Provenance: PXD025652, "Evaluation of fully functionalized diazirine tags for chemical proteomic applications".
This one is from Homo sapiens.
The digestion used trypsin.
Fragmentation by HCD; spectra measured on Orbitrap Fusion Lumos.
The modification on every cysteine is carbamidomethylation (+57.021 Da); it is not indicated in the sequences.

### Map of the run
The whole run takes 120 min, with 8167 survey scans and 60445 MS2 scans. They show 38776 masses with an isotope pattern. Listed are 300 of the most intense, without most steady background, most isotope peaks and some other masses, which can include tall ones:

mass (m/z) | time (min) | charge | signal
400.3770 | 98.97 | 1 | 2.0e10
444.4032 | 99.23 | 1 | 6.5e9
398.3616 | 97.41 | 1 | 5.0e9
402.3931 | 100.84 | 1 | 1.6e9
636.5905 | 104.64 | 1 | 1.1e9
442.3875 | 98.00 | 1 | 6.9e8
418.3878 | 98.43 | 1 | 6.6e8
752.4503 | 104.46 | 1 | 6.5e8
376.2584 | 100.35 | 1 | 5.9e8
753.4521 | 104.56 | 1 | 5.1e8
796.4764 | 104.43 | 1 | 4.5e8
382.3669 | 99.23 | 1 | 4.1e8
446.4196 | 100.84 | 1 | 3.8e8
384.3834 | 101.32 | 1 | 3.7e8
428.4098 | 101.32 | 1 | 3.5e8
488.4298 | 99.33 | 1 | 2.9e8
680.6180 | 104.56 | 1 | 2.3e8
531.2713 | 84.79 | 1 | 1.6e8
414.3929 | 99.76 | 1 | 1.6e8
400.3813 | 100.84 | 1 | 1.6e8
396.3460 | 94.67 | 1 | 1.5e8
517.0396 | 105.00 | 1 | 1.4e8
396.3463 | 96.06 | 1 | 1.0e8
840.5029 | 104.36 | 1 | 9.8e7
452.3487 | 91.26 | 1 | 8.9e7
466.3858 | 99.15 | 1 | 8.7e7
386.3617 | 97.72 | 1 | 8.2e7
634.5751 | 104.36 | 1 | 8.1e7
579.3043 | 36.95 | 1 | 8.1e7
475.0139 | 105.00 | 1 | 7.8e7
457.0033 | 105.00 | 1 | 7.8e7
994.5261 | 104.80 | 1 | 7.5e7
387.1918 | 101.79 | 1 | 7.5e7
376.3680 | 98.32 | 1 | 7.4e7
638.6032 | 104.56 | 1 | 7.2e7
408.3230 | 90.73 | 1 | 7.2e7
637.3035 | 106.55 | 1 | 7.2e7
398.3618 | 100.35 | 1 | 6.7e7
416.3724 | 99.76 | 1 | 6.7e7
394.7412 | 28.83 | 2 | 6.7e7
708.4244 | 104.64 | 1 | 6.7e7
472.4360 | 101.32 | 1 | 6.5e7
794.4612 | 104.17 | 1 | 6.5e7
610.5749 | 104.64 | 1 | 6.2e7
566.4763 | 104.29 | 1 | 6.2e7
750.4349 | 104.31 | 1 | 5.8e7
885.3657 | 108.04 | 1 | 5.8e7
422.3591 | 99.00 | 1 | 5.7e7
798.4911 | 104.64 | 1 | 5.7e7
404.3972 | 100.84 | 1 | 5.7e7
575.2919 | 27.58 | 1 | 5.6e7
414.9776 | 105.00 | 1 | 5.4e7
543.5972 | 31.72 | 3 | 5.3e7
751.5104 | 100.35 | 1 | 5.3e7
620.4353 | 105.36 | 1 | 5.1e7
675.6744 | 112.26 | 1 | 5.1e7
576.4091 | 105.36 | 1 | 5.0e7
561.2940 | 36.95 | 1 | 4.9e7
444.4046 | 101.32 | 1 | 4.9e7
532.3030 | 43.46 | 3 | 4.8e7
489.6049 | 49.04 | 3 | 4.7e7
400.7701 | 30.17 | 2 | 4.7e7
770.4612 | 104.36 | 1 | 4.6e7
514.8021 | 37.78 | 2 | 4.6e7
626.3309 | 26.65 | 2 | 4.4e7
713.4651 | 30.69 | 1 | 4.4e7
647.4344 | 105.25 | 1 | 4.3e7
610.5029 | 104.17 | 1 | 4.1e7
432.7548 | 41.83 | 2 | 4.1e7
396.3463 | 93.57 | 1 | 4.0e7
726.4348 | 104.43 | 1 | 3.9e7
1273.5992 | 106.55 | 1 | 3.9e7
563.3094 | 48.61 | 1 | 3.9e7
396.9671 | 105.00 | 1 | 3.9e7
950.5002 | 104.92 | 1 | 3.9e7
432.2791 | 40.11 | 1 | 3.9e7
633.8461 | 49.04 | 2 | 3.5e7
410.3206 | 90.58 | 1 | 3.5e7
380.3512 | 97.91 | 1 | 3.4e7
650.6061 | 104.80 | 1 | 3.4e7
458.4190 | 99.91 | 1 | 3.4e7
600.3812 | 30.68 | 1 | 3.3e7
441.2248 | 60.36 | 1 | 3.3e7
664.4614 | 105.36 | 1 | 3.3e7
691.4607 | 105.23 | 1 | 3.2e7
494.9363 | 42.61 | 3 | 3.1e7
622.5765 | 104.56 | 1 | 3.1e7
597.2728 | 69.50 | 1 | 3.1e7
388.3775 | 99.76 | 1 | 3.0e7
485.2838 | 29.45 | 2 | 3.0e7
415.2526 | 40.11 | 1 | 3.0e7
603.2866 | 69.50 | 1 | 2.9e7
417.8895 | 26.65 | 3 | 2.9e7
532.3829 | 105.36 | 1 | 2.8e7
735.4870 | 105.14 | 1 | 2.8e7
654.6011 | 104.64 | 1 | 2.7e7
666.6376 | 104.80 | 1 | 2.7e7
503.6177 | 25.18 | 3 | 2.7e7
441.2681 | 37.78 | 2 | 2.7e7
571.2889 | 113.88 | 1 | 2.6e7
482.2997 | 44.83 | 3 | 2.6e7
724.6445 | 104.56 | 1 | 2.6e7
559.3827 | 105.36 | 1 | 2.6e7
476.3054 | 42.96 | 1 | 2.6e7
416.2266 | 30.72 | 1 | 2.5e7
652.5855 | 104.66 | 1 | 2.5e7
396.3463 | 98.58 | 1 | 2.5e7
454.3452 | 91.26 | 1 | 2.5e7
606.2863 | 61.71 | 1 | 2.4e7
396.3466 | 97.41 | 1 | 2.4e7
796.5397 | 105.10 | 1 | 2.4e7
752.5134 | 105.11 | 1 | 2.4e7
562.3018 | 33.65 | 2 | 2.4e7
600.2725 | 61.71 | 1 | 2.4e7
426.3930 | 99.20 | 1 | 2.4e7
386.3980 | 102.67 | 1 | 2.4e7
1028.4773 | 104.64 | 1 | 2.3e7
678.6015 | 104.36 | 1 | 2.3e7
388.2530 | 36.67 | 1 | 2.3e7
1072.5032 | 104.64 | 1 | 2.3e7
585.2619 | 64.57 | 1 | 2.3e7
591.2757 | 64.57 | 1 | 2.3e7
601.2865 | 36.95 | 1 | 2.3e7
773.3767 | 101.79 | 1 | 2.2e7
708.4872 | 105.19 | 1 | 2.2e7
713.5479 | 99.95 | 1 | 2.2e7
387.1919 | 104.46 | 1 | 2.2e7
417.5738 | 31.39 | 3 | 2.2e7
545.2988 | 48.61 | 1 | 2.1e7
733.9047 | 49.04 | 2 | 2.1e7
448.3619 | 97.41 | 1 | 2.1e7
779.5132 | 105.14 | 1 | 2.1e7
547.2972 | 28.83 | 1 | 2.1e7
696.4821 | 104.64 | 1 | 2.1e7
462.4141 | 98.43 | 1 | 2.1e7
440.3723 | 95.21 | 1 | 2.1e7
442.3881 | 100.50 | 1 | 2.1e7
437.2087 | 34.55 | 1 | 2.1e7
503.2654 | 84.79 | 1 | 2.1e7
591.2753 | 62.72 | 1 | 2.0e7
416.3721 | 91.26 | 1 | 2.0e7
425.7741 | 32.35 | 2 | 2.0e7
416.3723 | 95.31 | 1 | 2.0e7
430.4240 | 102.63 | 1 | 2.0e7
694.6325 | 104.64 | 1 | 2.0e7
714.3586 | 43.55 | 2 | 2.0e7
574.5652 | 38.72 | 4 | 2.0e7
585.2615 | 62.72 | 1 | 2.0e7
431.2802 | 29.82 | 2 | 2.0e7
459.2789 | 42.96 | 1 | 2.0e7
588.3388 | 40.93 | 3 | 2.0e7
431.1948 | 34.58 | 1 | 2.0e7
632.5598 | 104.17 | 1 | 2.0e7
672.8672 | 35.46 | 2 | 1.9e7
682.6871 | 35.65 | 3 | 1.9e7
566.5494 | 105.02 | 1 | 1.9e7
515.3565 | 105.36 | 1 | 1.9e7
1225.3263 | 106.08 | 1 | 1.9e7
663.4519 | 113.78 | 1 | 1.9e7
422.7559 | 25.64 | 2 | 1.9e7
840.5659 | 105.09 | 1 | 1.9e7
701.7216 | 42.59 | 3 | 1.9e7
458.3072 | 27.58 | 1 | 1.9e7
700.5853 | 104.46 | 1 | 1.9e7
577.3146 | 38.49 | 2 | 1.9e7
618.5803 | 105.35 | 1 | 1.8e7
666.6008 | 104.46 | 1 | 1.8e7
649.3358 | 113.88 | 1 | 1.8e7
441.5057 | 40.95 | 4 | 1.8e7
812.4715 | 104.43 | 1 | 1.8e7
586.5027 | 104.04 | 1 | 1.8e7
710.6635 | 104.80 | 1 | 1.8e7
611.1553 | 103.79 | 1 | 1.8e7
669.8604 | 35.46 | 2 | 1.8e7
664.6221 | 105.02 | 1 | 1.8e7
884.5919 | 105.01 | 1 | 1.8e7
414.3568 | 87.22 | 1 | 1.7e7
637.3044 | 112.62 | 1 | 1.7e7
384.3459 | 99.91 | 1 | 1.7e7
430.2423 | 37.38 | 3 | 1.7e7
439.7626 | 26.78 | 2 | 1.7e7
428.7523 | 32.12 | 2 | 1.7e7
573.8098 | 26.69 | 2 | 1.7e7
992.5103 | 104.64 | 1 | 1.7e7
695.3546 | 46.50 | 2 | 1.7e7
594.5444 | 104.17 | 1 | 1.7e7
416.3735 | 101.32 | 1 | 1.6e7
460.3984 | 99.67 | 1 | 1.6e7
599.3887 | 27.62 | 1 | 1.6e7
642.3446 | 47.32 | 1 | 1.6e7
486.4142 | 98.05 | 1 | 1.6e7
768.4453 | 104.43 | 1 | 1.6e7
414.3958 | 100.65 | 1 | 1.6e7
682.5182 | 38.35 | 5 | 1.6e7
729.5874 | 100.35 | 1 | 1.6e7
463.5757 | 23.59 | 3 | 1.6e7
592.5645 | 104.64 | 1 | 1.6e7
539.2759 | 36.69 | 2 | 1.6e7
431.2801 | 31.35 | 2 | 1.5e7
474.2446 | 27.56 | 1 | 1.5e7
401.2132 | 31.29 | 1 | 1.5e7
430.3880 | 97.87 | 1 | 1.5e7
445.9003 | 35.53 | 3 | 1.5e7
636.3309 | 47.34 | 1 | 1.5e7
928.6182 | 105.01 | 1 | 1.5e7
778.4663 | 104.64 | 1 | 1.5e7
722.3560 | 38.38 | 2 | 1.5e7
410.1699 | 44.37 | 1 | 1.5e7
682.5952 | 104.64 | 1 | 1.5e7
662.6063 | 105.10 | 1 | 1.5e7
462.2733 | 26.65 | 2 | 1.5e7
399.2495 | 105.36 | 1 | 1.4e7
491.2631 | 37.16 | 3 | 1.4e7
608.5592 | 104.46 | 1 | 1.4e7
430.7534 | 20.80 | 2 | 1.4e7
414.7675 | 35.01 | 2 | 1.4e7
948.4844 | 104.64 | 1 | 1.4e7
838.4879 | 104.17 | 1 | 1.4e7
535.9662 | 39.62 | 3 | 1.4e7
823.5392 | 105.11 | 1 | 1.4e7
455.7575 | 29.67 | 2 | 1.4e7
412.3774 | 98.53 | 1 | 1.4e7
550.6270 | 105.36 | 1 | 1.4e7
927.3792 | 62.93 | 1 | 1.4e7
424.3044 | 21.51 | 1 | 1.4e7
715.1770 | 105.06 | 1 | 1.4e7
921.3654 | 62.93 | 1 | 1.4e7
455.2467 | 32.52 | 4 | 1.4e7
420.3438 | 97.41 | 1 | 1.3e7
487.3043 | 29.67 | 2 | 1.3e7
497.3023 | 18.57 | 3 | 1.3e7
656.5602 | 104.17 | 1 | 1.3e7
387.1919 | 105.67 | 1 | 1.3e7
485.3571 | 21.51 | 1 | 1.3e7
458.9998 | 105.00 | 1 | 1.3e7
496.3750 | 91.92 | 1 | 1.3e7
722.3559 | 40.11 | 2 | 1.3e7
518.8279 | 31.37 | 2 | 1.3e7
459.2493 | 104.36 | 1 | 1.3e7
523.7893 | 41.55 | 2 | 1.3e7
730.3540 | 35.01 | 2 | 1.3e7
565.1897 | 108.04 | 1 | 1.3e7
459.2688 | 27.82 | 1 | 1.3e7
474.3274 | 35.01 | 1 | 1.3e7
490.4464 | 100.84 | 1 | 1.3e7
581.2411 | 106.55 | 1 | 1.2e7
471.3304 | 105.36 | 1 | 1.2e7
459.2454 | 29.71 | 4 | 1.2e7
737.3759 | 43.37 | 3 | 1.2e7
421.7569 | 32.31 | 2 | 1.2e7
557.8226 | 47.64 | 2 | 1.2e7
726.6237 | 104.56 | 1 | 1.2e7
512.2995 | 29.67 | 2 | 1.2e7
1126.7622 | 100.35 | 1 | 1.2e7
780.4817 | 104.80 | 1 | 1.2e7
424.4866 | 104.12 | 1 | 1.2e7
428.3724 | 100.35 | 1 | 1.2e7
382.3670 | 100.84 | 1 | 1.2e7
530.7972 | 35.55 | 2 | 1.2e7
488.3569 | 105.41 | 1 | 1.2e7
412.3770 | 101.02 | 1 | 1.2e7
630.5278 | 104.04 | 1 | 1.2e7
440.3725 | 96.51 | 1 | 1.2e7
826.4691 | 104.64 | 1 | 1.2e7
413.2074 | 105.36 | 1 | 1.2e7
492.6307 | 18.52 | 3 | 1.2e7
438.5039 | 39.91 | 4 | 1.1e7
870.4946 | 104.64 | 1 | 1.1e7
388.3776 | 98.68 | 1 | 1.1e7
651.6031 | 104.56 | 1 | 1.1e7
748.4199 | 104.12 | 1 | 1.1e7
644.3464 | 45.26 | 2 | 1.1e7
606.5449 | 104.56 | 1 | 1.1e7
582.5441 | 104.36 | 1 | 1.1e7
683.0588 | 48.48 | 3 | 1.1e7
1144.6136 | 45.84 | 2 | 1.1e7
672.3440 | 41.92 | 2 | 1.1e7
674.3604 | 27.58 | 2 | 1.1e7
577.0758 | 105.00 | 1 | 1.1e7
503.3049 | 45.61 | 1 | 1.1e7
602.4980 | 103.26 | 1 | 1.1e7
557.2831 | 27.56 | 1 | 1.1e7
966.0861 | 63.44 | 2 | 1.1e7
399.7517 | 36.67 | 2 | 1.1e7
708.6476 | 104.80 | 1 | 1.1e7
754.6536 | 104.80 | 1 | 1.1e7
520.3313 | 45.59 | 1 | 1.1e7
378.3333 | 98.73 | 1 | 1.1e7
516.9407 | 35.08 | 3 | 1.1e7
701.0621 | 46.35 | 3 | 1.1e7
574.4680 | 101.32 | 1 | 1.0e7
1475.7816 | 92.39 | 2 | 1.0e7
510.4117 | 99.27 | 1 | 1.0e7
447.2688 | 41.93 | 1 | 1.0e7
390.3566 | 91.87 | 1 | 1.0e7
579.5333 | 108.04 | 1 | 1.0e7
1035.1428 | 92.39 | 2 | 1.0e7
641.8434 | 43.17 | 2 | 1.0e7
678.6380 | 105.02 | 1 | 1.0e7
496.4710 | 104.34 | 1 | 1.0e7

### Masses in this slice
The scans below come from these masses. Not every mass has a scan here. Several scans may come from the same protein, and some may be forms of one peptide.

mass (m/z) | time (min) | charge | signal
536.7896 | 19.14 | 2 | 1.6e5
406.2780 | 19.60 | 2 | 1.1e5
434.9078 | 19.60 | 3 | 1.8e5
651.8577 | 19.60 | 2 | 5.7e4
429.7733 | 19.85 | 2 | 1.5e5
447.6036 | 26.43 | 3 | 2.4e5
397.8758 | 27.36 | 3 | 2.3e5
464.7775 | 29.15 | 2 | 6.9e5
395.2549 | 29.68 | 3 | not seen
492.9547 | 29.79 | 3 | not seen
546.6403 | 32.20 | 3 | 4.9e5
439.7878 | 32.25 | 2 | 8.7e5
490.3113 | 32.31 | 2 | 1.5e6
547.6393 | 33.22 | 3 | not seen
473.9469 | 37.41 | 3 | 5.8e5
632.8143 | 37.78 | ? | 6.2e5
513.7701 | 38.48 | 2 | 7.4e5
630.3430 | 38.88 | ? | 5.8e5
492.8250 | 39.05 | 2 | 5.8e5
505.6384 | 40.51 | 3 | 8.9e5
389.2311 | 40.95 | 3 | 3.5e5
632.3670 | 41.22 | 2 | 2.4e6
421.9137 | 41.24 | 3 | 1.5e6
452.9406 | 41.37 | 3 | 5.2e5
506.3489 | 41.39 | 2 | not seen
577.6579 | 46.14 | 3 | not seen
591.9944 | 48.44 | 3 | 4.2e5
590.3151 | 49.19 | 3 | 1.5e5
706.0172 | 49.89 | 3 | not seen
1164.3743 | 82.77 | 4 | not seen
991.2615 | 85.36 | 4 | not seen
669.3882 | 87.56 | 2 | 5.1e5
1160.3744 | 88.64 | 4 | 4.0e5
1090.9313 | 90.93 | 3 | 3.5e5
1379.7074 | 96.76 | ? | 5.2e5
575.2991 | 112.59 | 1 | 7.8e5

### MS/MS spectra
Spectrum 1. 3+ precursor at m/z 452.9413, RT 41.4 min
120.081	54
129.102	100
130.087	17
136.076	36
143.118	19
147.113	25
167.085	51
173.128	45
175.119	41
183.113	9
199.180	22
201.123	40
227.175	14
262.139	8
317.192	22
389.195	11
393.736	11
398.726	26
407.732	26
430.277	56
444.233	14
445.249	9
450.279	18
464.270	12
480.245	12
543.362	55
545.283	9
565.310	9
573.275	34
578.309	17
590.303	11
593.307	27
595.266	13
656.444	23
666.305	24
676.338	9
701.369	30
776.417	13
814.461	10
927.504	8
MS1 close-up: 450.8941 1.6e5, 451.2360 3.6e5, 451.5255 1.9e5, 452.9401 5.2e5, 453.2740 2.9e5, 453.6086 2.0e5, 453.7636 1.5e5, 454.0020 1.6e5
Interpreted peaks: y_4 = 430.277; y_5 = 543.362; y_1 = 175.119; b_4 = 573.275; b_5 = 701.369; b_6²⁺ = 407.732; b_6-H2O²⁺ = 398.726; y_6 = 656.444; y_3 = 317.192; b_3 = 444.233; b_7²⁺ = 464.270; b_6 = 814.461; a_4 = 545.283
Likeliest peptide: RTWEKLLLAAR
Confidence: very high, 99%
Protein: Small ribosomal subunit protein uS2 (RPSA, P08865) (or a close relative)

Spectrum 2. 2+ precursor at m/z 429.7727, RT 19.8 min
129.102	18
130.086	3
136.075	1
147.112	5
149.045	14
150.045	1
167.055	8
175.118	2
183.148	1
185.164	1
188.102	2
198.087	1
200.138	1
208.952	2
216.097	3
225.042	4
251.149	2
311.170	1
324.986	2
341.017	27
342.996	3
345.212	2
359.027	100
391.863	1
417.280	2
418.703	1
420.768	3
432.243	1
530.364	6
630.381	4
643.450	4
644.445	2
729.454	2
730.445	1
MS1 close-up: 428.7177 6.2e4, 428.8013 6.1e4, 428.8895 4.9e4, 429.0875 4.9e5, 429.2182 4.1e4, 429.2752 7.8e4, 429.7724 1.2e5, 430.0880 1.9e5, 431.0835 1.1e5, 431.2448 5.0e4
Interpreted peaks: y_1-H2O = 129.102; y_5 = 530.364; y_1 = 147.112; y_6 = 643.450; b_2 = 216.097; y_1-NH3 = 130.086; precursor-H2O²⁺ = 420.768; y_4 = 417.280; a_2 = 188.102; b_3-H2O = 311.170; b_2-H2O = 198.087
Likeliest peptide: NTIIAAKK
Confidence: high, 90%
Protein: Bifunctional methylenetetrahydrofolate dehydrogenase/cyclohydrolase, mitochondrial (MTHFD2, P13995) (or a close relative)

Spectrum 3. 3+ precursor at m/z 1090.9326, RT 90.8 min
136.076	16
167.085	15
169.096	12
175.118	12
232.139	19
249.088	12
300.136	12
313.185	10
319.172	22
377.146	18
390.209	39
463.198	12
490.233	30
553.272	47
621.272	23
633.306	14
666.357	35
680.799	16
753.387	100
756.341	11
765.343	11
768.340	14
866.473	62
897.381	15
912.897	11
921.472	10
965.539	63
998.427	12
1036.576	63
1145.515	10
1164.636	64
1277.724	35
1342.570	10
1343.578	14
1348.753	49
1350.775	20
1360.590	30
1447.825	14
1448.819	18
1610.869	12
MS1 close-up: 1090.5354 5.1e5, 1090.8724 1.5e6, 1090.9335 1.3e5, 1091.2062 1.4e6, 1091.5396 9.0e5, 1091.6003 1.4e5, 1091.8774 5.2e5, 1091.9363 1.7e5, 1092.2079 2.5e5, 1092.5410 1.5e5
Interpreted peaks: immonium Y = 136.076; y_1 = 175.118; y_8 = 921.472
Likeliest peptide: LFYTSNIPIILQSALVSNLYVISQM(+15.99)LSAR
Confidence: low, 45%
Protein: Protein transport protein Sec61 subunit alpha isoform 1 (SEC61A1, P61619), if the peptide is right

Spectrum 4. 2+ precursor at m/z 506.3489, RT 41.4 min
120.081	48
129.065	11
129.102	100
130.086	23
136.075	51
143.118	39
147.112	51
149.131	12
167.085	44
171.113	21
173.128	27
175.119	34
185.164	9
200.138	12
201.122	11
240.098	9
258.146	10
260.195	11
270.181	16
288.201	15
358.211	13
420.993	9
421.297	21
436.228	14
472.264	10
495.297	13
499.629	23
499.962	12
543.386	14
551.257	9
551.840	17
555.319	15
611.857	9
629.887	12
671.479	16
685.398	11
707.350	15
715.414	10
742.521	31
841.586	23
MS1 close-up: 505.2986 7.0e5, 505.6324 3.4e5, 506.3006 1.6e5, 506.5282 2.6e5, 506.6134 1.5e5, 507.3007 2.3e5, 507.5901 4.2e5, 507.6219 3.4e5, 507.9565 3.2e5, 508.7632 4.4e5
Interpreted peaks: y_1-H2O = 129.102; y_1 = 147.112; a_2 = 143.118; y_7 = 742.521; y_1-NH3 = 130.086; y_8 = 841.586; y_8²⁺ = 421.297; b_2 = 171.113; b_3 = 270.181; y_6 = 671.479; y_5 = 543.386; y_2 = 260.195
Likeliest peptide: GLVAKGLLLK
Confidence: very high, 99%
Protein: Interleukin enhancer-binding factor 3 (ILF3, Q12906) (or a close relative)

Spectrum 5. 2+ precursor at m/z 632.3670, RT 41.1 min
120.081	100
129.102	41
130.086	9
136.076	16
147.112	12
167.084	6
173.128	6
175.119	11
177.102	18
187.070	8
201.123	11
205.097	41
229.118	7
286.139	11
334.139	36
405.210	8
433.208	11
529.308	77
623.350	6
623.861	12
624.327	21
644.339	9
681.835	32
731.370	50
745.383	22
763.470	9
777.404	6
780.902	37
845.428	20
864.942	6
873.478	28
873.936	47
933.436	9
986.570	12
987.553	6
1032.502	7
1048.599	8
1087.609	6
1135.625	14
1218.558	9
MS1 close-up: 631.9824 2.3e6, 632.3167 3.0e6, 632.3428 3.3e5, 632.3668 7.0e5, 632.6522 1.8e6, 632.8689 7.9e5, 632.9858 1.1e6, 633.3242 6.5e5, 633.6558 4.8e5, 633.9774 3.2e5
Interpreted peaks: y_1-H2O = 129.102; b_8-NH3 = 873.478; immonium Y = 136.076; y_10 = 1135.625; precursor-NH3²⁺ = 623.861; y_1 = 147.112; y_1-NH3 = 130.086; y_6 = 763.470; y_9 = 1048.599; b_7 = 777.404
Likeliest peptide: KSDGIYIINLK
Confidence: high, 90%
Protein: Small ribosomal subunit protein uS2 (RPSA, P08865) (or a close relative)

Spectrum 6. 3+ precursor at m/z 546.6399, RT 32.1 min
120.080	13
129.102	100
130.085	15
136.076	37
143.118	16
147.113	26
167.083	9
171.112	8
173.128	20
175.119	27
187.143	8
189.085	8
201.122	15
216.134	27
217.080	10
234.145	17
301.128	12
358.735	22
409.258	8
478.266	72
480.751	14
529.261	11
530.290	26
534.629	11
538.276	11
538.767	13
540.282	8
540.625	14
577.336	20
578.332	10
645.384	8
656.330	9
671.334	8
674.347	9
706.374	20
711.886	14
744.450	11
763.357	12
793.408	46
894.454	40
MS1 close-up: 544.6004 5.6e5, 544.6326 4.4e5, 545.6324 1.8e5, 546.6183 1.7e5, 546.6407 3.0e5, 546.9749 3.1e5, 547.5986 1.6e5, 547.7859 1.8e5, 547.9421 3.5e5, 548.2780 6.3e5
Interpreted peaks: y_1-H2O = 129.102; y_4 = 478.266; y_7 = 793.408; y_8 = 894.454; b_2 = 216.134; y_1 = 147.113; y_6 = 706.374; y_5 = 577.336; internal-TV-CO = 173.128; y_2 = 234.145; internal-TV = 201.122; y_1-NH3 = 130.085; y_13²⁺ = 711.886; immonium F = 120.080; b_7 = 744.450; internal-SE = 217.080; internal-TS = 189.085; b_6 = 645.384
Likeliest peptide: SKSKITVTSEVPFSK
Confidence: very high, 99%
Protein: Large ribosomal subunit protein eL22 (RPL22, P35268)

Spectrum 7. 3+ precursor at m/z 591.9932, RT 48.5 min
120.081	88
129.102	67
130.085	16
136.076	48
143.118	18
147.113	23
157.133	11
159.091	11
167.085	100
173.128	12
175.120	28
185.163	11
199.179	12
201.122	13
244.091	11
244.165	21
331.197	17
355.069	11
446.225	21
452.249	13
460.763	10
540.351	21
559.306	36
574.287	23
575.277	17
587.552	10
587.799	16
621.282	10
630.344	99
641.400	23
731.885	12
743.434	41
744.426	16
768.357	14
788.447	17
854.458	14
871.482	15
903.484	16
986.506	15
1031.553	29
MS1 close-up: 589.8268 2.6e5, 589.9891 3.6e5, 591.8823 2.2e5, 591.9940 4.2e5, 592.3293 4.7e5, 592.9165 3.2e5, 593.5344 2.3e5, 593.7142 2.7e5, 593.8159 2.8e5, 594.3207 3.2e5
Interpreted peaks: y_6 = 630.344; immonium F = 120.081; y_1-H2O = 129.102; y_7 = 743.434; y_5 = 559.306; b_10 = 1031.553; y_1 = 147.113; b_7 = 641.400; y_4 = 446.225; y_2 = 244.165; b_6 = 540.351; y_3 = 331.197; b_9 = 903.484; y_1-NH3 = 130.085; y_8 = 871.482; y_9 = 986.506; y_8-NH3 = 854.458; b_9²⁺ = 452.249; internal-DQ = 244.091
Likeliest peptide: AGGKILTFDQLALDSPK
Confidence: very high, 99%
Protein: Large ribosomal subunit protein eL18 (RPL18, Q07020)

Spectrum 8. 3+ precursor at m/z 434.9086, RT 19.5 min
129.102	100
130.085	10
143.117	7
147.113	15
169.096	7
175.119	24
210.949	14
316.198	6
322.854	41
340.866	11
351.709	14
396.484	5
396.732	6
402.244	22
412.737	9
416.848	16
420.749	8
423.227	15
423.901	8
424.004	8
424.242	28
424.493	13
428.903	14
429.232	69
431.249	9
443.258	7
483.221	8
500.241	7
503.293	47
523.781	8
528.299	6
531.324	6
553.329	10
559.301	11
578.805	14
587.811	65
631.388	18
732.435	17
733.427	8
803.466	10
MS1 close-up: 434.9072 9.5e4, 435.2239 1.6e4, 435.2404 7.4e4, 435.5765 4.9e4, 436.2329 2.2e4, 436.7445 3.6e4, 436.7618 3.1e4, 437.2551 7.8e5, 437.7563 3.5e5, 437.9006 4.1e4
Interpreted peaks: precursor-NH3³⁺ = 429.232; y_11²⁺ = 587.811; y_4 = 503.293; y_1 = 175.119; y_3 = 402.244; y_5 = 631.388; y_6 = 732.435; y_11-H2O²⁺ = 578.805; precursor-H2O³⁺ = 428.903; y_10²⁺ = 559.301; y_7 = 803.466; b_5-NH3 = 483.221; y_9²⁺ = 523.781; b_5 = 500.241; b_2-NH3 = 169.096; y_5²⁺ = 316.198
Likeliest peptide: KGANEATKTLNR
Confidence: very high, 99%
Protein: NHP2-like protein 1 (SNU13, P55769)

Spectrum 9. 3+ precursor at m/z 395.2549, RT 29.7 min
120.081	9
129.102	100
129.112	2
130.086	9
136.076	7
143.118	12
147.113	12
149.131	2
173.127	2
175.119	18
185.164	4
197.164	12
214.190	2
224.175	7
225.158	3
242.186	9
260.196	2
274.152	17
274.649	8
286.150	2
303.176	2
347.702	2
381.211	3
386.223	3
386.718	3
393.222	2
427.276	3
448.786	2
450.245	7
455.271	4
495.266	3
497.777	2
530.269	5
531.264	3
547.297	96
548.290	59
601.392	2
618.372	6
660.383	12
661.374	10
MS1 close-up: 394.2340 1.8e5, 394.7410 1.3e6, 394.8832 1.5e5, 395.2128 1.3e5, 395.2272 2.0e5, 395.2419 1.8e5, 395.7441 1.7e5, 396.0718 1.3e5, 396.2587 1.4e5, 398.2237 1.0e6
Interpreted peaks: y_1-H2O = 129.102; y_1 = 147.113; y_2-H2O = 242.186; y_1-NH3 = 130.086; b_4 = 455.271; a_4 = 427.276; y_8-H2O²⁺ = 448.786; y_2 = 260.196; a_1 = 129.112; b_6-H2O²⁺ = 347.702; y_5 = 601.392
Likeliest peptide: RLNAKEIVLK
Confidence: high, 90%
Protein: Succinate--CoA ligase [GDP-forming] subunit beta, mitochondrial (SUCLG2, Q96I99)

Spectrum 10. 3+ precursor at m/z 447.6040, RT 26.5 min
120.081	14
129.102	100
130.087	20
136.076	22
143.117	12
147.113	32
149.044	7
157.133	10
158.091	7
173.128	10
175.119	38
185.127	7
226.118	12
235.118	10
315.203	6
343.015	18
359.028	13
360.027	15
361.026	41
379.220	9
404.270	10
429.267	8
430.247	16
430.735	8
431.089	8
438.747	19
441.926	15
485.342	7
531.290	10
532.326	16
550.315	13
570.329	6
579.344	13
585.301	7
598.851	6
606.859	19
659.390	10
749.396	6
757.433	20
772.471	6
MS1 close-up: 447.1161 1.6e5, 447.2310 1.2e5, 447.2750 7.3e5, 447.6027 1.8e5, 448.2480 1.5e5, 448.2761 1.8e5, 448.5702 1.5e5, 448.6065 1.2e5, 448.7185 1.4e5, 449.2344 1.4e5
Interpreted peaks: y_1 = 175.119; y_10²⁺ = 606.859; precursor-NH3³⁺ = 441.926; y_9²⁺ = 550.315; y_4 = 531.290; y_5 = 659.390; y_1-NH3 = 158.091; y_6 = 772.471
Likeliest peptide: KLAQQIKQEVR
Confidence: very high, 99%
Protein: Bifunctional methylenetetrahydrofolate dehydrogenase/cyclohydrolase, mitochondrial (MTHFD2, P13995)

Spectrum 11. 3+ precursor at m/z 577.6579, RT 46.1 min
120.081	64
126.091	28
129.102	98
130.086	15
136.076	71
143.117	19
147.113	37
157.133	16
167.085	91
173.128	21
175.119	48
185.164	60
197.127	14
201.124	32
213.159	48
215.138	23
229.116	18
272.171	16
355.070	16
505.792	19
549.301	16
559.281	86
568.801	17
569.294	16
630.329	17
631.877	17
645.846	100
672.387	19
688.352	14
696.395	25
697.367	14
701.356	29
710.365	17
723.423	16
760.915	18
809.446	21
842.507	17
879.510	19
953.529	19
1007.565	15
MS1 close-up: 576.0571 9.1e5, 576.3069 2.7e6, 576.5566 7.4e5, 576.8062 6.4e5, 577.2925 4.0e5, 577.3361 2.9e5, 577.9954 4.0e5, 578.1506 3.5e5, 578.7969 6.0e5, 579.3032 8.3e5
Interpreted peaks: y_13²⁺ = 645.846; y_1-H2O = 129.102; immonium F = 120.081; a_2 = 185.164; b_2 = 213.159; y_1 = 147.113; y_14-H2O²⁺ = 701.356; y_8 = 879.510; y_14²⁺ = 710.365; y_6 = 723.423; y_1-NH3 = 130.086; y_10 = 1007.565
Likeliest peptide: VLVEPDAGAGVAVMKFK
Confidence: high, 90%
Protein: Enoyl-CoA delta isomerase 1, mitochondrial (ECI1, P42126)

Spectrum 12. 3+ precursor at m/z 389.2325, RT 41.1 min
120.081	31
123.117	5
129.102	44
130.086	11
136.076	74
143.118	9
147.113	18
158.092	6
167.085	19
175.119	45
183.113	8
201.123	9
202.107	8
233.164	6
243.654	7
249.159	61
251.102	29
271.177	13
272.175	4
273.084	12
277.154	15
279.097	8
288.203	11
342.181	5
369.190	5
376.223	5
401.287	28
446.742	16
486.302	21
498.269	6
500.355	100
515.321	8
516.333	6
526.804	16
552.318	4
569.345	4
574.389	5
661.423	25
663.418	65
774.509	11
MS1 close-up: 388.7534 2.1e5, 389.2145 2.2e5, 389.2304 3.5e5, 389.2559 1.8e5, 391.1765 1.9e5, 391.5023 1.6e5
Interpreted peaks: immonium Y = 136.076; y_1-H2O = 129.102; y_6 = 661.423; y_1 = 147.113; y_9²⁺ = 526.804; y_1-NH3 = 130.086; y_7 = 774.509; a_2 = 201.123; y_5 = 574.389
Likeliest peptide: LDYLSSLKVK
Confidence: very high, 99%
Protein: Amino acid transporter heavy chain SLC3A2 (SLC3A2, P08195)

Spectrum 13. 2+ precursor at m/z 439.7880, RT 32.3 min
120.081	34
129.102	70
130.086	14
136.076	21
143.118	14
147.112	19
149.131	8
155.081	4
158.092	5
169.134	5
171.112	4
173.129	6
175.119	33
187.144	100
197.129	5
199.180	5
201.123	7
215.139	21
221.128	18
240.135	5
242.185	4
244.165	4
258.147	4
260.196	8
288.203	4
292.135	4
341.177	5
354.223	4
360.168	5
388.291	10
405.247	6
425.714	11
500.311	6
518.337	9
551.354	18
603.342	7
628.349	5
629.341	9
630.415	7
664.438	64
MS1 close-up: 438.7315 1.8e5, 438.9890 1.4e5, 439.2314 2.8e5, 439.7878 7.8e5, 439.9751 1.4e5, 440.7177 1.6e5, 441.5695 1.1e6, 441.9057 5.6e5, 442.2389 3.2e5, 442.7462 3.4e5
Interpreted peaks: a_2 = 187.144; y_1-H2O = 129.102; y_5 = 664.438; immonium Y = 136.076; b_2 = 215.139; y_1 = 147.112; y_4 = 551.354; y_1-NH3 = 130.086; y_3 = 388.291; internal-ILYK = 518.337; y_2 = 260.196; internal-LYK = 405.247; b_2-H2O = 197.129; y_2-H2O = 242.185
Likeliest peptide: TILYKLK
Confidence: high, 95%
Protein: ADP-ribosylation factor 1 (ARF1, P84077) (or a close relative)

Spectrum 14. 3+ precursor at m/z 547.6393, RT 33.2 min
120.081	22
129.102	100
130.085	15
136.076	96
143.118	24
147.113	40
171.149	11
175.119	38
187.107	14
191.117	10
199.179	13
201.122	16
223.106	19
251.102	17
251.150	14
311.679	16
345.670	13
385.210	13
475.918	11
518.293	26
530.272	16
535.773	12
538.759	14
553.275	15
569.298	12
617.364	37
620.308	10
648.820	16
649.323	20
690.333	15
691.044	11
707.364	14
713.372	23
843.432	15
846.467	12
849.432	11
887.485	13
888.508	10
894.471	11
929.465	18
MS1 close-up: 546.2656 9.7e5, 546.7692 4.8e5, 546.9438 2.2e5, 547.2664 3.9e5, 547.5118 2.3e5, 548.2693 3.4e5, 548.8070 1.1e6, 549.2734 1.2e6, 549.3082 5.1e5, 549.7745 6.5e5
Interpreted peaks: y_1 = 175.119; y_5 = 617.364; y_4 = 518.293; y_9 = 887.485; b_4-H2O²⁺ = 191.117
Likeliest peptide: VNGKAGNLGGGVVTIER
Confidence: high, 90%
Protein: Large ribosomal subunit protein eL22 (RPL22, P35268)

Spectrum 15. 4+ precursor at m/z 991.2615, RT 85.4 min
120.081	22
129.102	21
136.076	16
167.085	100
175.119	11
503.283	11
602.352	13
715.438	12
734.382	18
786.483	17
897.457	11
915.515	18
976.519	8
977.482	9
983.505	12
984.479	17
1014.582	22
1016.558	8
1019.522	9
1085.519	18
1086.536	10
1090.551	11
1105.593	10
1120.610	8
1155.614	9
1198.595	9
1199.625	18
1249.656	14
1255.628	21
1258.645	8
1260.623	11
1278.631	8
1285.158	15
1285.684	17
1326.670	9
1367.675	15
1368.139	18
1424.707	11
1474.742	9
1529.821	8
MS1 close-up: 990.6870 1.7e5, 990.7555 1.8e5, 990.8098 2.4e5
Interpreted peaks: y_9 = 1014.582; immonium F = 120.081; y_1-H2O = 129.102; y_8 = 915.515; y_7 = 786.483; b_27²⁺ = 1367.675; y_25²⁺ = 1285.158; y_24²⁺ = 1249.656; y_5 = 602.352; y_6 = 715.438; b_12-H2O = 1260.623; y_4 = 503.283; b_10 = 1090.551; y_22²⁺ = 1155.614; b_12 = 1278.631; y_14 = 1529.821; y_18²⁺ = 976.519
Likeliest peptide: AGDEFVEKTLSTIATSTDAASVVHSTDLVVEAIVENLK picked at isotope +2
Confidence: high, 90%
Protein: Hydroxyacyl-coenzyme A dehydrogenase, mitochondrial (HADH, Q16836)

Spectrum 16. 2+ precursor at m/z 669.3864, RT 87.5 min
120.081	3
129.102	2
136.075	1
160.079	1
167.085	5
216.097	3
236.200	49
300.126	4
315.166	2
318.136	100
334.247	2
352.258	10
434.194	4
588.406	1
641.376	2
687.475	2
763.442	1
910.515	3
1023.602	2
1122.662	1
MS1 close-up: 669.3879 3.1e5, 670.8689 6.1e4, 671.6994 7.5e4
Interpreted peaks: y_8 = 910.515; immonium F = 120.081; b_2 = 216.097; y_9 = 1023.602; b_3 = 315.166; y_7 = 763.442; y_10 = 1122.662
Likeliest peptide: SQVLFAVVFTAR
Confidence: high, 90%
Protein: ER lumen protein-retaining receptor 1 (KDELR1, P24390)

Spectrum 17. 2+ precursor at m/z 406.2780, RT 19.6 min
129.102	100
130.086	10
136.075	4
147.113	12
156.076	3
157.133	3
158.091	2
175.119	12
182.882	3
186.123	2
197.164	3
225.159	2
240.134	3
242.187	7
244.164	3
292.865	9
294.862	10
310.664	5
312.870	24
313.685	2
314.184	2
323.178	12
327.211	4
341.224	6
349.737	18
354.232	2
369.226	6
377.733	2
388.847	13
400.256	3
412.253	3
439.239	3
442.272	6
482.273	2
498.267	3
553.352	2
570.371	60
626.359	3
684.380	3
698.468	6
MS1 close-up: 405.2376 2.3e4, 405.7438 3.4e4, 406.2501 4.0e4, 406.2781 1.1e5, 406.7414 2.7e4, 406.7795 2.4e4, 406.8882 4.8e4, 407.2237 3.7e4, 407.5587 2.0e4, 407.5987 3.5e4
Interpreted peaks: y_1-H2O = 129.102; y_5 = 570.371; y_6²⁺ = 349.737; y_1 = 147.113; y_1-NH3 = 130.086; b_2 = 242.187; y_6 = 698.468; y_6-NH3²⁺ = 341.224; internal-GIR = 327.211; y_2 = 244.164; b_2-NH3 = 225.159; y_5-NH3 = 553.352
Likeliest peptide: LKGIRPK
Confidence: low, 60%

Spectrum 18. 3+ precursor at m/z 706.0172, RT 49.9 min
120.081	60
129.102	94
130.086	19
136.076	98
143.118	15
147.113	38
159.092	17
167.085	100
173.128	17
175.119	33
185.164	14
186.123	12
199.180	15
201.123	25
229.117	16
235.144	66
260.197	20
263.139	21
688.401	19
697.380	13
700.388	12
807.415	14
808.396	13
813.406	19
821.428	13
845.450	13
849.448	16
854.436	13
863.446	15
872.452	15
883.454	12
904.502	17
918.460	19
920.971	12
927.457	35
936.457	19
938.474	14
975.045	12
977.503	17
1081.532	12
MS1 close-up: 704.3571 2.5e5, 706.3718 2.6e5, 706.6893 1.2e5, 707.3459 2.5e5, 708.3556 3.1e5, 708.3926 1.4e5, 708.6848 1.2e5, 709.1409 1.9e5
Interpreted peaks: immonium Y = 136.076; y_1-H2O = 129.102; a_2 = 235.144; immonium F = 120.081; y_1 = 147.113; y_15²⁺ = 927.457; internal-VE-CO = 201.123; b_2 = 263.139; y_2 = 260.197; y_15-H2O²⁺ = 918.460; y_7 = 936.457; y_13²⁺ = 813.406; y_1-NH3 = 130.086; immonium W = 159.092; internal-VE = 229.117; y_7-CH4SO = 872.452; y_6 = 807.415; b_9 = 1081.532
Likeliest peptide: YVEVFKSNNVEM(+15.99)DWVLK
Confidence: high, 90%
Protein: Heterogeneous nuclear ribonucleoprotein H (HNRNPH1, P31943)

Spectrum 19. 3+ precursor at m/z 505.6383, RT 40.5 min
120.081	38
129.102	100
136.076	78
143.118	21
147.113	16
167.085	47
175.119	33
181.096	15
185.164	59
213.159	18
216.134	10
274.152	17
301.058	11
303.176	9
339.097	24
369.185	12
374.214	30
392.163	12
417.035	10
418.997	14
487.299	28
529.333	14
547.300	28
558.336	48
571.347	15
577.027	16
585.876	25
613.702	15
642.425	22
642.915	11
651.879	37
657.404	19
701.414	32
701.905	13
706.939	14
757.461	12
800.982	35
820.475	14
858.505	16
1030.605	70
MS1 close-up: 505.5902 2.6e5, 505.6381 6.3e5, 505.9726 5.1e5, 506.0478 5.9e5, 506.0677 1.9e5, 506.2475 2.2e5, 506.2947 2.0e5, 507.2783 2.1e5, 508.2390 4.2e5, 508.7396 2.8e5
Interpreted peaks: immonium Y = 136.076; y_9 = 1030.605; a_2 = 185.164; y_5 = 558.336; y_12²⁺ = 651.879; y_1 = 175.119; y_13²⁺ = 701.414; y_3 = 374.214; y_4 = 487.299; y_6 = 657.404; b_2 = 213.159; b_8 = 858.505; b_11²⁺ = 571.347; internal-SK = 216.134; y_2 = 303.176
Likeliest peptide: IVGSKPLYVALAQR
Confidence: very high, 99%
Protein: Polyadenylate-binding protein 4 (PABPC4, Q13310)

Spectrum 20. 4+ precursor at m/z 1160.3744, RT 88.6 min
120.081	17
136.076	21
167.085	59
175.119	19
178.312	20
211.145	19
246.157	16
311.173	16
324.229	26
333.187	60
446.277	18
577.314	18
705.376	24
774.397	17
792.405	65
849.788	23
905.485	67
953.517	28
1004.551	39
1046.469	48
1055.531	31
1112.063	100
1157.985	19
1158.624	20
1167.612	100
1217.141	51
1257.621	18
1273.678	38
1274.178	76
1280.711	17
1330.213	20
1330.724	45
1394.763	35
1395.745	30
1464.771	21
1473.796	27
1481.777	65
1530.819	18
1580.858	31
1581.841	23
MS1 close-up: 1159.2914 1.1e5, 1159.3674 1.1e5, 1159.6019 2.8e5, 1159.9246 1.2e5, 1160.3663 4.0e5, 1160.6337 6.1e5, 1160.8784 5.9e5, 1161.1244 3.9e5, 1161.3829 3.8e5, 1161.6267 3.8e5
Interpreted peaks: y_10 = 1167.612; b_18²⁺ = 1112.063; b_21²⁺ isotope = 1274.178; y_8 = 905.485; y_7 = 792.405; y_13 = 1481.777; y_3 = 333.187; b_20²⁺ = 1217.141; b_8 = 1046.469; b_22²⁺ isotope = 1330.724; y_9 = 1004.551; b_21²⁺ = 1273.678; y_12 = 1394.763; y_14 = 1580.858; b_17²⁺ = 1055.531; internal-IPI = 324.229; y_6 = 705.376; y_13-NH3 = 1464.771; immonium Y = 136.076; b_22²⁺ = 1330.213; internal-PI = 211.145; y_1 = 175.119; y_5 = 577.314; y_4 = 446.277; immonium F = 120.081; y_11 = 1280.711; y_7-H2O = 774.397; y_2 = 246.157
Likeliest peptide: YRGQYNTYPIKLFYTSNIPIILQSALVSNLYVISQMLSAR
Confidence: very high, 99%
Protein: Protein transport protein Sec61 subunit alpha isoform 1 (SEC61A1, P61619)

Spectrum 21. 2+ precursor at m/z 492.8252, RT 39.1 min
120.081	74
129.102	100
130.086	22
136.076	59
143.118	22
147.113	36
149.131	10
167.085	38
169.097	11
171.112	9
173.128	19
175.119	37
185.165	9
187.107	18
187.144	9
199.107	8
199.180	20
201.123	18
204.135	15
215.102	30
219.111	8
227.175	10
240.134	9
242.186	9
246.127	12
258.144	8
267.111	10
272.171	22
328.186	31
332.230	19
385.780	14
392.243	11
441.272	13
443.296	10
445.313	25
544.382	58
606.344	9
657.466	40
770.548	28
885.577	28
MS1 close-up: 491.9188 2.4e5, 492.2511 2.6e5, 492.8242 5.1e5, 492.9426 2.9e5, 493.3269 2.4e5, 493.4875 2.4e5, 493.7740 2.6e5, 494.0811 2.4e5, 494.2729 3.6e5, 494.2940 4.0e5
Interpreted peaks: y_1-H2O = 129.102; y_5 = 544.382; y_6 = 657.466; y_1 = 147.113; b_3 = 328.186; b_2 = 215.102; y_8 = 885.577; y_7 = 770.548; y_4 = 445.313; y_1-NH3 = 130.086; internal-LL-CO = 199.180; y_3 = 332.230; a_2 = 187.107; y_2 = 204.135; y_7²⁺ = 385.780; b_4 = 441.272; y_8²⁺ = 443.296; internal-LL = 227.175; internal-IK = 242.186
Likeliest peptide: VDLLVIKGK
Confidence: very high, 99%
Protein: NADH dehydrogenase [ubiquinone] 1 alpha subcomplex subunit 6 (NDUFA6, P56556)

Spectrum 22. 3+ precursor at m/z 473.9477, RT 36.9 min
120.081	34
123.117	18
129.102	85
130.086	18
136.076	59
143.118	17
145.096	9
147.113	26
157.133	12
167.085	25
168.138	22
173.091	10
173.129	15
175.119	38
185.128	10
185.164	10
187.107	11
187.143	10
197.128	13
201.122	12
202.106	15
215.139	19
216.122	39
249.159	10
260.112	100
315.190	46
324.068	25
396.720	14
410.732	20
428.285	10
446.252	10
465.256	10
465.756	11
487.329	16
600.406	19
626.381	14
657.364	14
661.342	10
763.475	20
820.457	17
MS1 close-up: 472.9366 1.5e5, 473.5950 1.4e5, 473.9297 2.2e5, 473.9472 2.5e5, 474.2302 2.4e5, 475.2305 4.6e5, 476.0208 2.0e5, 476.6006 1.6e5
Interpreted peaks: y_1-H2O = 129.102; immonium Y = 136.076; y_1 = 147.113; y_6 = 763.475; y_5 = 600.406; y_1-NH3 = 130.086; y_4 = 487.329; b_6 = 657.364
Likeliest peptide: RKSDGIYIINLK
Confidence: high, 90%
Protein: Small ribosomal subunit protein uS2 (RPSA, P08865) (or a close relative)

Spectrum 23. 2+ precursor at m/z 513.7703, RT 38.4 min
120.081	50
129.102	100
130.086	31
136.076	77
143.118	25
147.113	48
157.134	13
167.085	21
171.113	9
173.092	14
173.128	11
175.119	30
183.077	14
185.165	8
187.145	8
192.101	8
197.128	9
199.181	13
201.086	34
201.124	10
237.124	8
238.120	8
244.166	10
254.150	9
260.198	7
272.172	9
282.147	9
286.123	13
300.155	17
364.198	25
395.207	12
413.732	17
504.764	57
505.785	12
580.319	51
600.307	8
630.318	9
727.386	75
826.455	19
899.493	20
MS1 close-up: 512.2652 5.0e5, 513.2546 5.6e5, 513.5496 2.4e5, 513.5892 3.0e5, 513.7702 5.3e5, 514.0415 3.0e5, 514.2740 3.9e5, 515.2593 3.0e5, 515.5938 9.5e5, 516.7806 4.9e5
Interpreted peaks: immonium Y = 136.076; y_6 = 727.386; precursor-H2O²⁺ = 504.764; y_5 = 580.319; immonium F = 120.081; b_2 = 201.086; y_1 = 175.119; y_6²⁺ = 364.198; internal-AV-CO = 143.118; y_7 = 826.455; y_7²⁺ = 413.732; b_3 = 300.155; b_2-H2O = 183.077; a_2 = 173.092; y_3 = 395.207; b_3-H2O = 282.147; internal-AV = 171.113
Likeliest peptide: EAVFGKYGR
Confidence: very high, 99%
Protein: RNA-binding motif protein, X chromosome (RBMX, P38159)

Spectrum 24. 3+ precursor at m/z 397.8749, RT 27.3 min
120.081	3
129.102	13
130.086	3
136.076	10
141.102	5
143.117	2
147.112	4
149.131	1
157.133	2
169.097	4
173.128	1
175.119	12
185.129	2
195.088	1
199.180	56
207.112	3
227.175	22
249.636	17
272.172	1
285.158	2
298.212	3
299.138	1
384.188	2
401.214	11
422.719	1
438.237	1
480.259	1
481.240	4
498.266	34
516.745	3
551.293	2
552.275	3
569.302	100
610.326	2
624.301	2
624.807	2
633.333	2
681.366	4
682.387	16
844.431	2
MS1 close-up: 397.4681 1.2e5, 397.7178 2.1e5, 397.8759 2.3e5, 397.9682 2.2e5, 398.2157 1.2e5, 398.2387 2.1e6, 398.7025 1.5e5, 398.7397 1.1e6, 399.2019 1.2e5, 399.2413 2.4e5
Interpreted peaks: y_1 = 175.119; immonium Y = 136.076; y_6 = 681.366; y_7 = 844.431; a_2 = 157.133; y_5 = 610.326; b_2 = 185.129; y_7²⁺ = 422.719
Likeliest peptide: IAYYASKGYR
Confidence: high, 90%
Protein: Transmembrane protein 230 (TMEM230, Q96A57)

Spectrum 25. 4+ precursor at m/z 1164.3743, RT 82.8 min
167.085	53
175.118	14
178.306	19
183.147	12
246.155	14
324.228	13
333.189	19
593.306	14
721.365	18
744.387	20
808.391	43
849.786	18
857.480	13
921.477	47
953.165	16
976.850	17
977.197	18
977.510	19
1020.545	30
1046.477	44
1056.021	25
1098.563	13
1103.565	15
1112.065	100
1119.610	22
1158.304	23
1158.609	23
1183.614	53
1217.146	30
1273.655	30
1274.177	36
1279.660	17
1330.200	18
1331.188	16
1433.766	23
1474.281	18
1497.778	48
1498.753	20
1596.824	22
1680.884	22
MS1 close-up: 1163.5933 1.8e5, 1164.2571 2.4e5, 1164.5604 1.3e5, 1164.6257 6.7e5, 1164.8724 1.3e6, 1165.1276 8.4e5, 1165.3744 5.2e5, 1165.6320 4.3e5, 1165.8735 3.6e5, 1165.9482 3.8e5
Compared with scan 20, the neutral mass is about 16.00 Da heavier. Shared peaks include scan 20's b_8, b_18²⁺, b_20²⁺, b_21²⁺, b_22²⁺, y_1, y_2 and y_3. Shifted by that mass: that scan's y_5 to 593.306, y_6 to 721.365, y_7 to 808.391, y_8 to 921.477, y_9 to 1020.545.
Interpreted peaks: b_18²⁺ = 1112.065; y_10 = 1183.614; b_12 = 1497.778; y_8 = 921.477; b_8 = 1046.477; y_7 = 808.391; b_20²⁺ = 1217.146; y_9 = 1020.545; b_21²⁺ = 1273.655; y_13-CH4SO = 1433.766; y_10-CH4SO = 1119.610; y_14 = 1596.824; y_3 = 333.189; y_6 = 721.365; b_22²⁺ = 1330.200; y_11-NH3 = 1279.660; b_18-NH3²⁺ = 1103.565; y_1 = 175.118; y_5 = 593.306; y_2 = 246.155; y_8-CH4SO = 857.480; internal-IPI = 324.228
Likeliest peptide: YRGQYNTYPIKLFYTSNIPIILQSALVSNLYVISQM(+15.99)LSAR
Confidence: high, 90%
Protein: Protein transport protein Sec61 subunit alpha isoform 1 (SEC61A1, P61619)

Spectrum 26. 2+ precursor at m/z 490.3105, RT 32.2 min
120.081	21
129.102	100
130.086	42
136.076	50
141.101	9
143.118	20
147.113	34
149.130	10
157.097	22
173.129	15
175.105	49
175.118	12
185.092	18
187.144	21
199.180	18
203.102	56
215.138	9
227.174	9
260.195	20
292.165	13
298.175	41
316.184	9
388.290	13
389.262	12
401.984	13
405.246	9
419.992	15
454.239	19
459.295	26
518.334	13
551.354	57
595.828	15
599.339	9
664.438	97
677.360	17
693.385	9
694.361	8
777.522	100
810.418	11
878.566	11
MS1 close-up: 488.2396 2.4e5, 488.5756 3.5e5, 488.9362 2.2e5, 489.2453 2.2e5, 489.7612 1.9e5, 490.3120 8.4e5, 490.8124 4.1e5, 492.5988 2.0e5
Relative to scan 13, the neutral mass is about 101.04 Da heavier. Recurring here: that scan's y_1, y_2, y_3, y_4 and y_5. Moved by the same mass: that scan's b_2 to 316.184 (b_3 here).
Interpreted peaks: y_6 = 777.522; y_1-H2O = 129.102; y_5 = 664.438; y_4 = 551.354; b_2 = 203.102; immonium Y = 136.076; a_2 = 175.105; y_1-NH3 = 130.086; b_3-H2O = 298.175; y_1 = 147.113; internal-TI-CO = 187.144; y_2 = 260.195; b_2-H2O = 185.092; internal-IL-CO = 199.180; internal-ILYK = 518.334; internal-YK = 292.165; y_3 = 388.290; y_6²⁺ = 389.262; y_7 = 878.566; internal-TI = 215.138; internal-LYK = 405.246; internal-IL = 227.174; b_3 = 316.184
Likeliest peptide: TTILYKLK
Confidence: high, 95%
Runners-up: TTLLYKLK, very low, 5%
Protein: ADP-ribosylation factor 1 (ARF1, P84077) (or a close relative)

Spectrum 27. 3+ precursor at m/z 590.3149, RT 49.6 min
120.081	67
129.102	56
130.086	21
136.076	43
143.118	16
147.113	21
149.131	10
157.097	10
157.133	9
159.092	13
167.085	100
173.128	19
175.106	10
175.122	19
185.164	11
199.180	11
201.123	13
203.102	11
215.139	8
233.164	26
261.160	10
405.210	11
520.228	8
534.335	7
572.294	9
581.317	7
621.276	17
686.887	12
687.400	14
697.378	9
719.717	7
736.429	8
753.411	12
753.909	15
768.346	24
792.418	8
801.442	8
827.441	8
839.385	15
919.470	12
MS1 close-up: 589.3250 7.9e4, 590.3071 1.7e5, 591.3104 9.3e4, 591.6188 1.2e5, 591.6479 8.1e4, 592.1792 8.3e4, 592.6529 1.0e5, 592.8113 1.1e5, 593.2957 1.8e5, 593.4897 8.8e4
Interpreted peaks: none made
Likeliest peptide: not identified

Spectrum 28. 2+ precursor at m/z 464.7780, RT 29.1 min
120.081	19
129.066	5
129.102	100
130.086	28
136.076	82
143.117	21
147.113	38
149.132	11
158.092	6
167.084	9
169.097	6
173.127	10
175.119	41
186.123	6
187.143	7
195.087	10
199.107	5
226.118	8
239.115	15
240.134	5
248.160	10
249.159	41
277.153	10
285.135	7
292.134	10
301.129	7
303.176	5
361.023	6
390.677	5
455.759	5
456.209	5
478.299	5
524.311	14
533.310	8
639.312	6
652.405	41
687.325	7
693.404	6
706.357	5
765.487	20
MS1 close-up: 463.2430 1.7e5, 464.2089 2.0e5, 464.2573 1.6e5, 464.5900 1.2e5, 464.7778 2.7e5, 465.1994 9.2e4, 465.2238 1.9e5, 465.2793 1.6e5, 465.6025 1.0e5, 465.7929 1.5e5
Interpreted peaks: y_1-H2O = 129.102; immonium Y = 136.076; y_5 = 652.405; a_2 = 249.159; y_1 = 147.113; y_1-NH3 = 130.086; y_6 = 765.487; y_4 = 524.311; b_2 = 277.153; y_2 = 248.160
Likeliest peptide: YLKYLTK
Confidence: very high, 99%
Protein: Large ribosomal subunit protein eL22 (RPL22, P35268) (or a close relative)

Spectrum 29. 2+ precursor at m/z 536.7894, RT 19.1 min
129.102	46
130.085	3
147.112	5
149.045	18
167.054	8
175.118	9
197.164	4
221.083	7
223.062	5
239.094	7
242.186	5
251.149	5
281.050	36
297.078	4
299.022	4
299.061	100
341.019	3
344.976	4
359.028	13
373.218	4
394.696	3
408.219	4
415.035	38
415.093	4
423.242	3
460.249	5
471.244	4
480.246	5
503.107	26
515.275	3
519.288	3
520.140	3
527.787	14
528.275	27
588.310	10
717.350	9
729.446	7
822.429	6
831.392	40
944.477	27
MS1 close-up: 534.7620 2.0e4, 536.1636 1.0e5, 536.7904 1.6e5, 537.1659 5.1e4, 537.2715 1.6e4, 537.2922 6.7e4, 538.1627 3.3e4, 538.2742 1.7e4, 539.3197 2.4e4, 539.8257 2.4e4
Interpreted peaks: y_7 = 831.392; y_8 = 944.477; precursor-NH3²⁺ = 528.275; precursor-H2O²⁺ = 527.787; y_5 = 588.310; y_1 = 175.118; y_6 = 717.350; y_4 = 460.249; b_2 = 242.186; y_3 = 373.218
Likeliest peptide: KLNEQSPTR
Confidence: very high, 99%
Protein: Vesicle-trafficking protein SEC22b (SEC22B, O75396)

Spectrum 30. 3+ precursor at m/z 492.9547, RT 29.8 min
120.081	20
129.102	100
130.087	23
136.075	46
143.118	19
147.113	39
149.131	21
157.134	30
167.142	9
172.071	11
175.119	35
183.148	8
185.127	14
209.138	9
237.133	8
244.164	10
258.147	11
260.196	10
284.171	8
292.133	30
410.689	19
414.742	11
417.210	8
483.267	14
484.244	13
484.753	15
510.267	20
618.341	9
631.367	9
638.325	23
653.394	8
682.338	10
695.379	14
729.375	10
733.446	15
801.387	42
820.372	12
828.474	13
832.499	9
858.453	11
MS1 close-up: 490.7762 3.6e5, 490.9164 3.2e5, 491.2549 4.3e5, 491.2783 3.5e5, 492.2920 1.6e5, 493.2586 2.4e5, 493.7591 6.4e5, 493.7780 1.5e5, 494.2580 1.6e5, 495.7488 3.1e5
Interpreted peaks: y_1-H2O = 129.102; y_1 = 147.113; y_1-NH3 = 130.087; y_8²⁺ = 483.267; y_7 = 828.474; b_2 = 172.071; y_7²⁺ = 414.742; y_2 = 260.196; b_6-H2O = 631.367; y_5 = 618.341; y_11²⁺ = 653.394
Likeliest peptide: GNIVKHPLTQELK
Confidence: very high, 99%
Protein: Small ribosomal subunit protein bS6m (MRPS6, P82932)

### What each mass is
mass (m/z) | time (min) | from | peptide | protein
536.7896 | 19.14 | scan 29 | KLNEQSPTR | SEC22B
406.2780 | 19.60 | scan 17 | LKGIRPK (uncertain) | -
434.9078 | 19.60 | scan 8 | KGANEATKTLNR | SNU13
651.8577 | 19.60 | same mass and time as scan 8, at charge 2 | KGANEATKTLNR | SNU13
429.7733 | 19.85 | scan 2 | NTIIAAKK | MTHFD2 (or a close relative)
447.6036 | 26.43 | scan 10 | KLAQQIKQEVR | MTHFD2
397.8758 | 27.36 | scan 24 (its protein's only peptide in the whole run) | IAYYASKGYR | TMEM230 (rests on one peptide)
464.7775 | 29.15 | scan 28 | YLKYLTK | RPL22 (or a close relative)
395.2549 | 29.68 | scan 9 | RLNAKEIVLK | SUCLG2
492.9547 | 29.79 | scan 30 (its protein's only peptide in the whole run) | GNIVKHPLTQELK | MRPS6 (rests on one peptide)
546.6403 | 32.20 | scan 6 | SKSKITVTSEVPFSK | RPL22
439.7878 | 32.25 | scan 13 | TILYKLK | ARF1 (or a close relative)
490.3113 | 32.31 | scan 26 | TTILYKLK | ARF1 (or a close relative)
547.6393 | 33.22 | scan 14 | VNGKAGNLGGGVVTIER | RPL22
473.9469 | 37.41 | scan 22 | RKSDGIYIINLK | RPSA (or a close relative)
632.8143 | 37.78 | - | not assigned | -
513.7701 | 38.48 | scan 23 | EAVFGKYGR | RBMX
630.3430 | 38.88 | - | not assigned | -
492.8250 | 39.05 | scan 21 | VDLLVIKGK | NDUFA6
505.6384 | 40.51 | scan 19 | IVGSKPLYVALAQR | PABPC4
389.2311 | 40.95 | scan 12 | LDYLSSLKVK | SLC3A2
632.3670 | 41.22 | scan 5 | KSDGIYIINLK | RPSA (or a close relative)
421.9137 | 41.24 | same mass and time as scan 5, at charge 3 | KSDGIYIINLK | RPSA (or a close relative)
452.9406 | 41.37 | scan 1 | RTWEKLLLAAR | RPSA (or a close relative)
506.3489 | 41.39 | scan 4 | GLVAKGLLLK | ILF3 (or a close relative)
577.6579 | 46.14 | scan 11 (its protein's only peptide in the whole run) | VLVEPDAGAGVAVMKFK | ECI1 (rests on one peptide)
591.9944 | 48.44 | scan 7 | AGGKILTFDQLALDSPK | RPL18
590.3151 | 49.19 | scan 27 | not assigned | -
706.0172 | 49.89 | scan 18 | YVEVFKSNNVEM(+15.99)DWVLK | HNRNPH1
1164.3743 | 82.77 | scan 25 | YRGQYNTYPIKLFYTSNIPIILQSALVSNLYVISQM(+15.99)LSAR | SEC61A1
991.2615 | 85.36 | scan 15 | AGDEFVEKTLSTIATSTDAASVVHSTDLVVEAIVENLK picked at isotope +2 | HADH
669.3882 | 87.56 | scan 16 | SQVLFAVVFTAR | KDELR1
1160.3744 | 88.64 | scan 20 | YRGQYNTYPIKLFYTSNIPIILQSALVSNLYVISQMLSAR | SEC61A1
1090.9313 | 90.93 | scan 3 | LFYTSNIPIILQSALVSNLYVISQM(+15.99)LSAR (only a guess) | SEC61A1, if the peptide is right
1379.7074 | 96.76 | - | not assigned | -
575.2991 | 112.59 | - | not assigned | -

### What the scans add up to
- Scans 1, 5 and 22: 3 peptides of Small ribosomal subunit protein uS2 (RPSA, P08865). These scans cover residues 41-63 of its 295 residues. Each could also come from a close relative.
- Scans 2 and 10: 2 peptides of Bifunctional methylenetetrahydrofolate dehydrogenase/cyclohydrolase, mitochondrial (MTHFD2, P13995). These scans cover residues 44-54 and 323-330 of its 350 residues. 1 of the peptides could also come from a close relative.
- Scans 6, 14 and 28: 3 peptides of Large ribosomal subunit protein eL22 (RPL22, P35268). These scans cover residues 49-80 and 82-88 of its 128 residues. 1 of the peptides could also come from a close relative.
- Scans 13 and 26: 2 peptides of ADP-ribosylation factor 1 (ARF1, P84077). These scans cover residues 31-38 of its 181 residues. Each could also come from a close relative.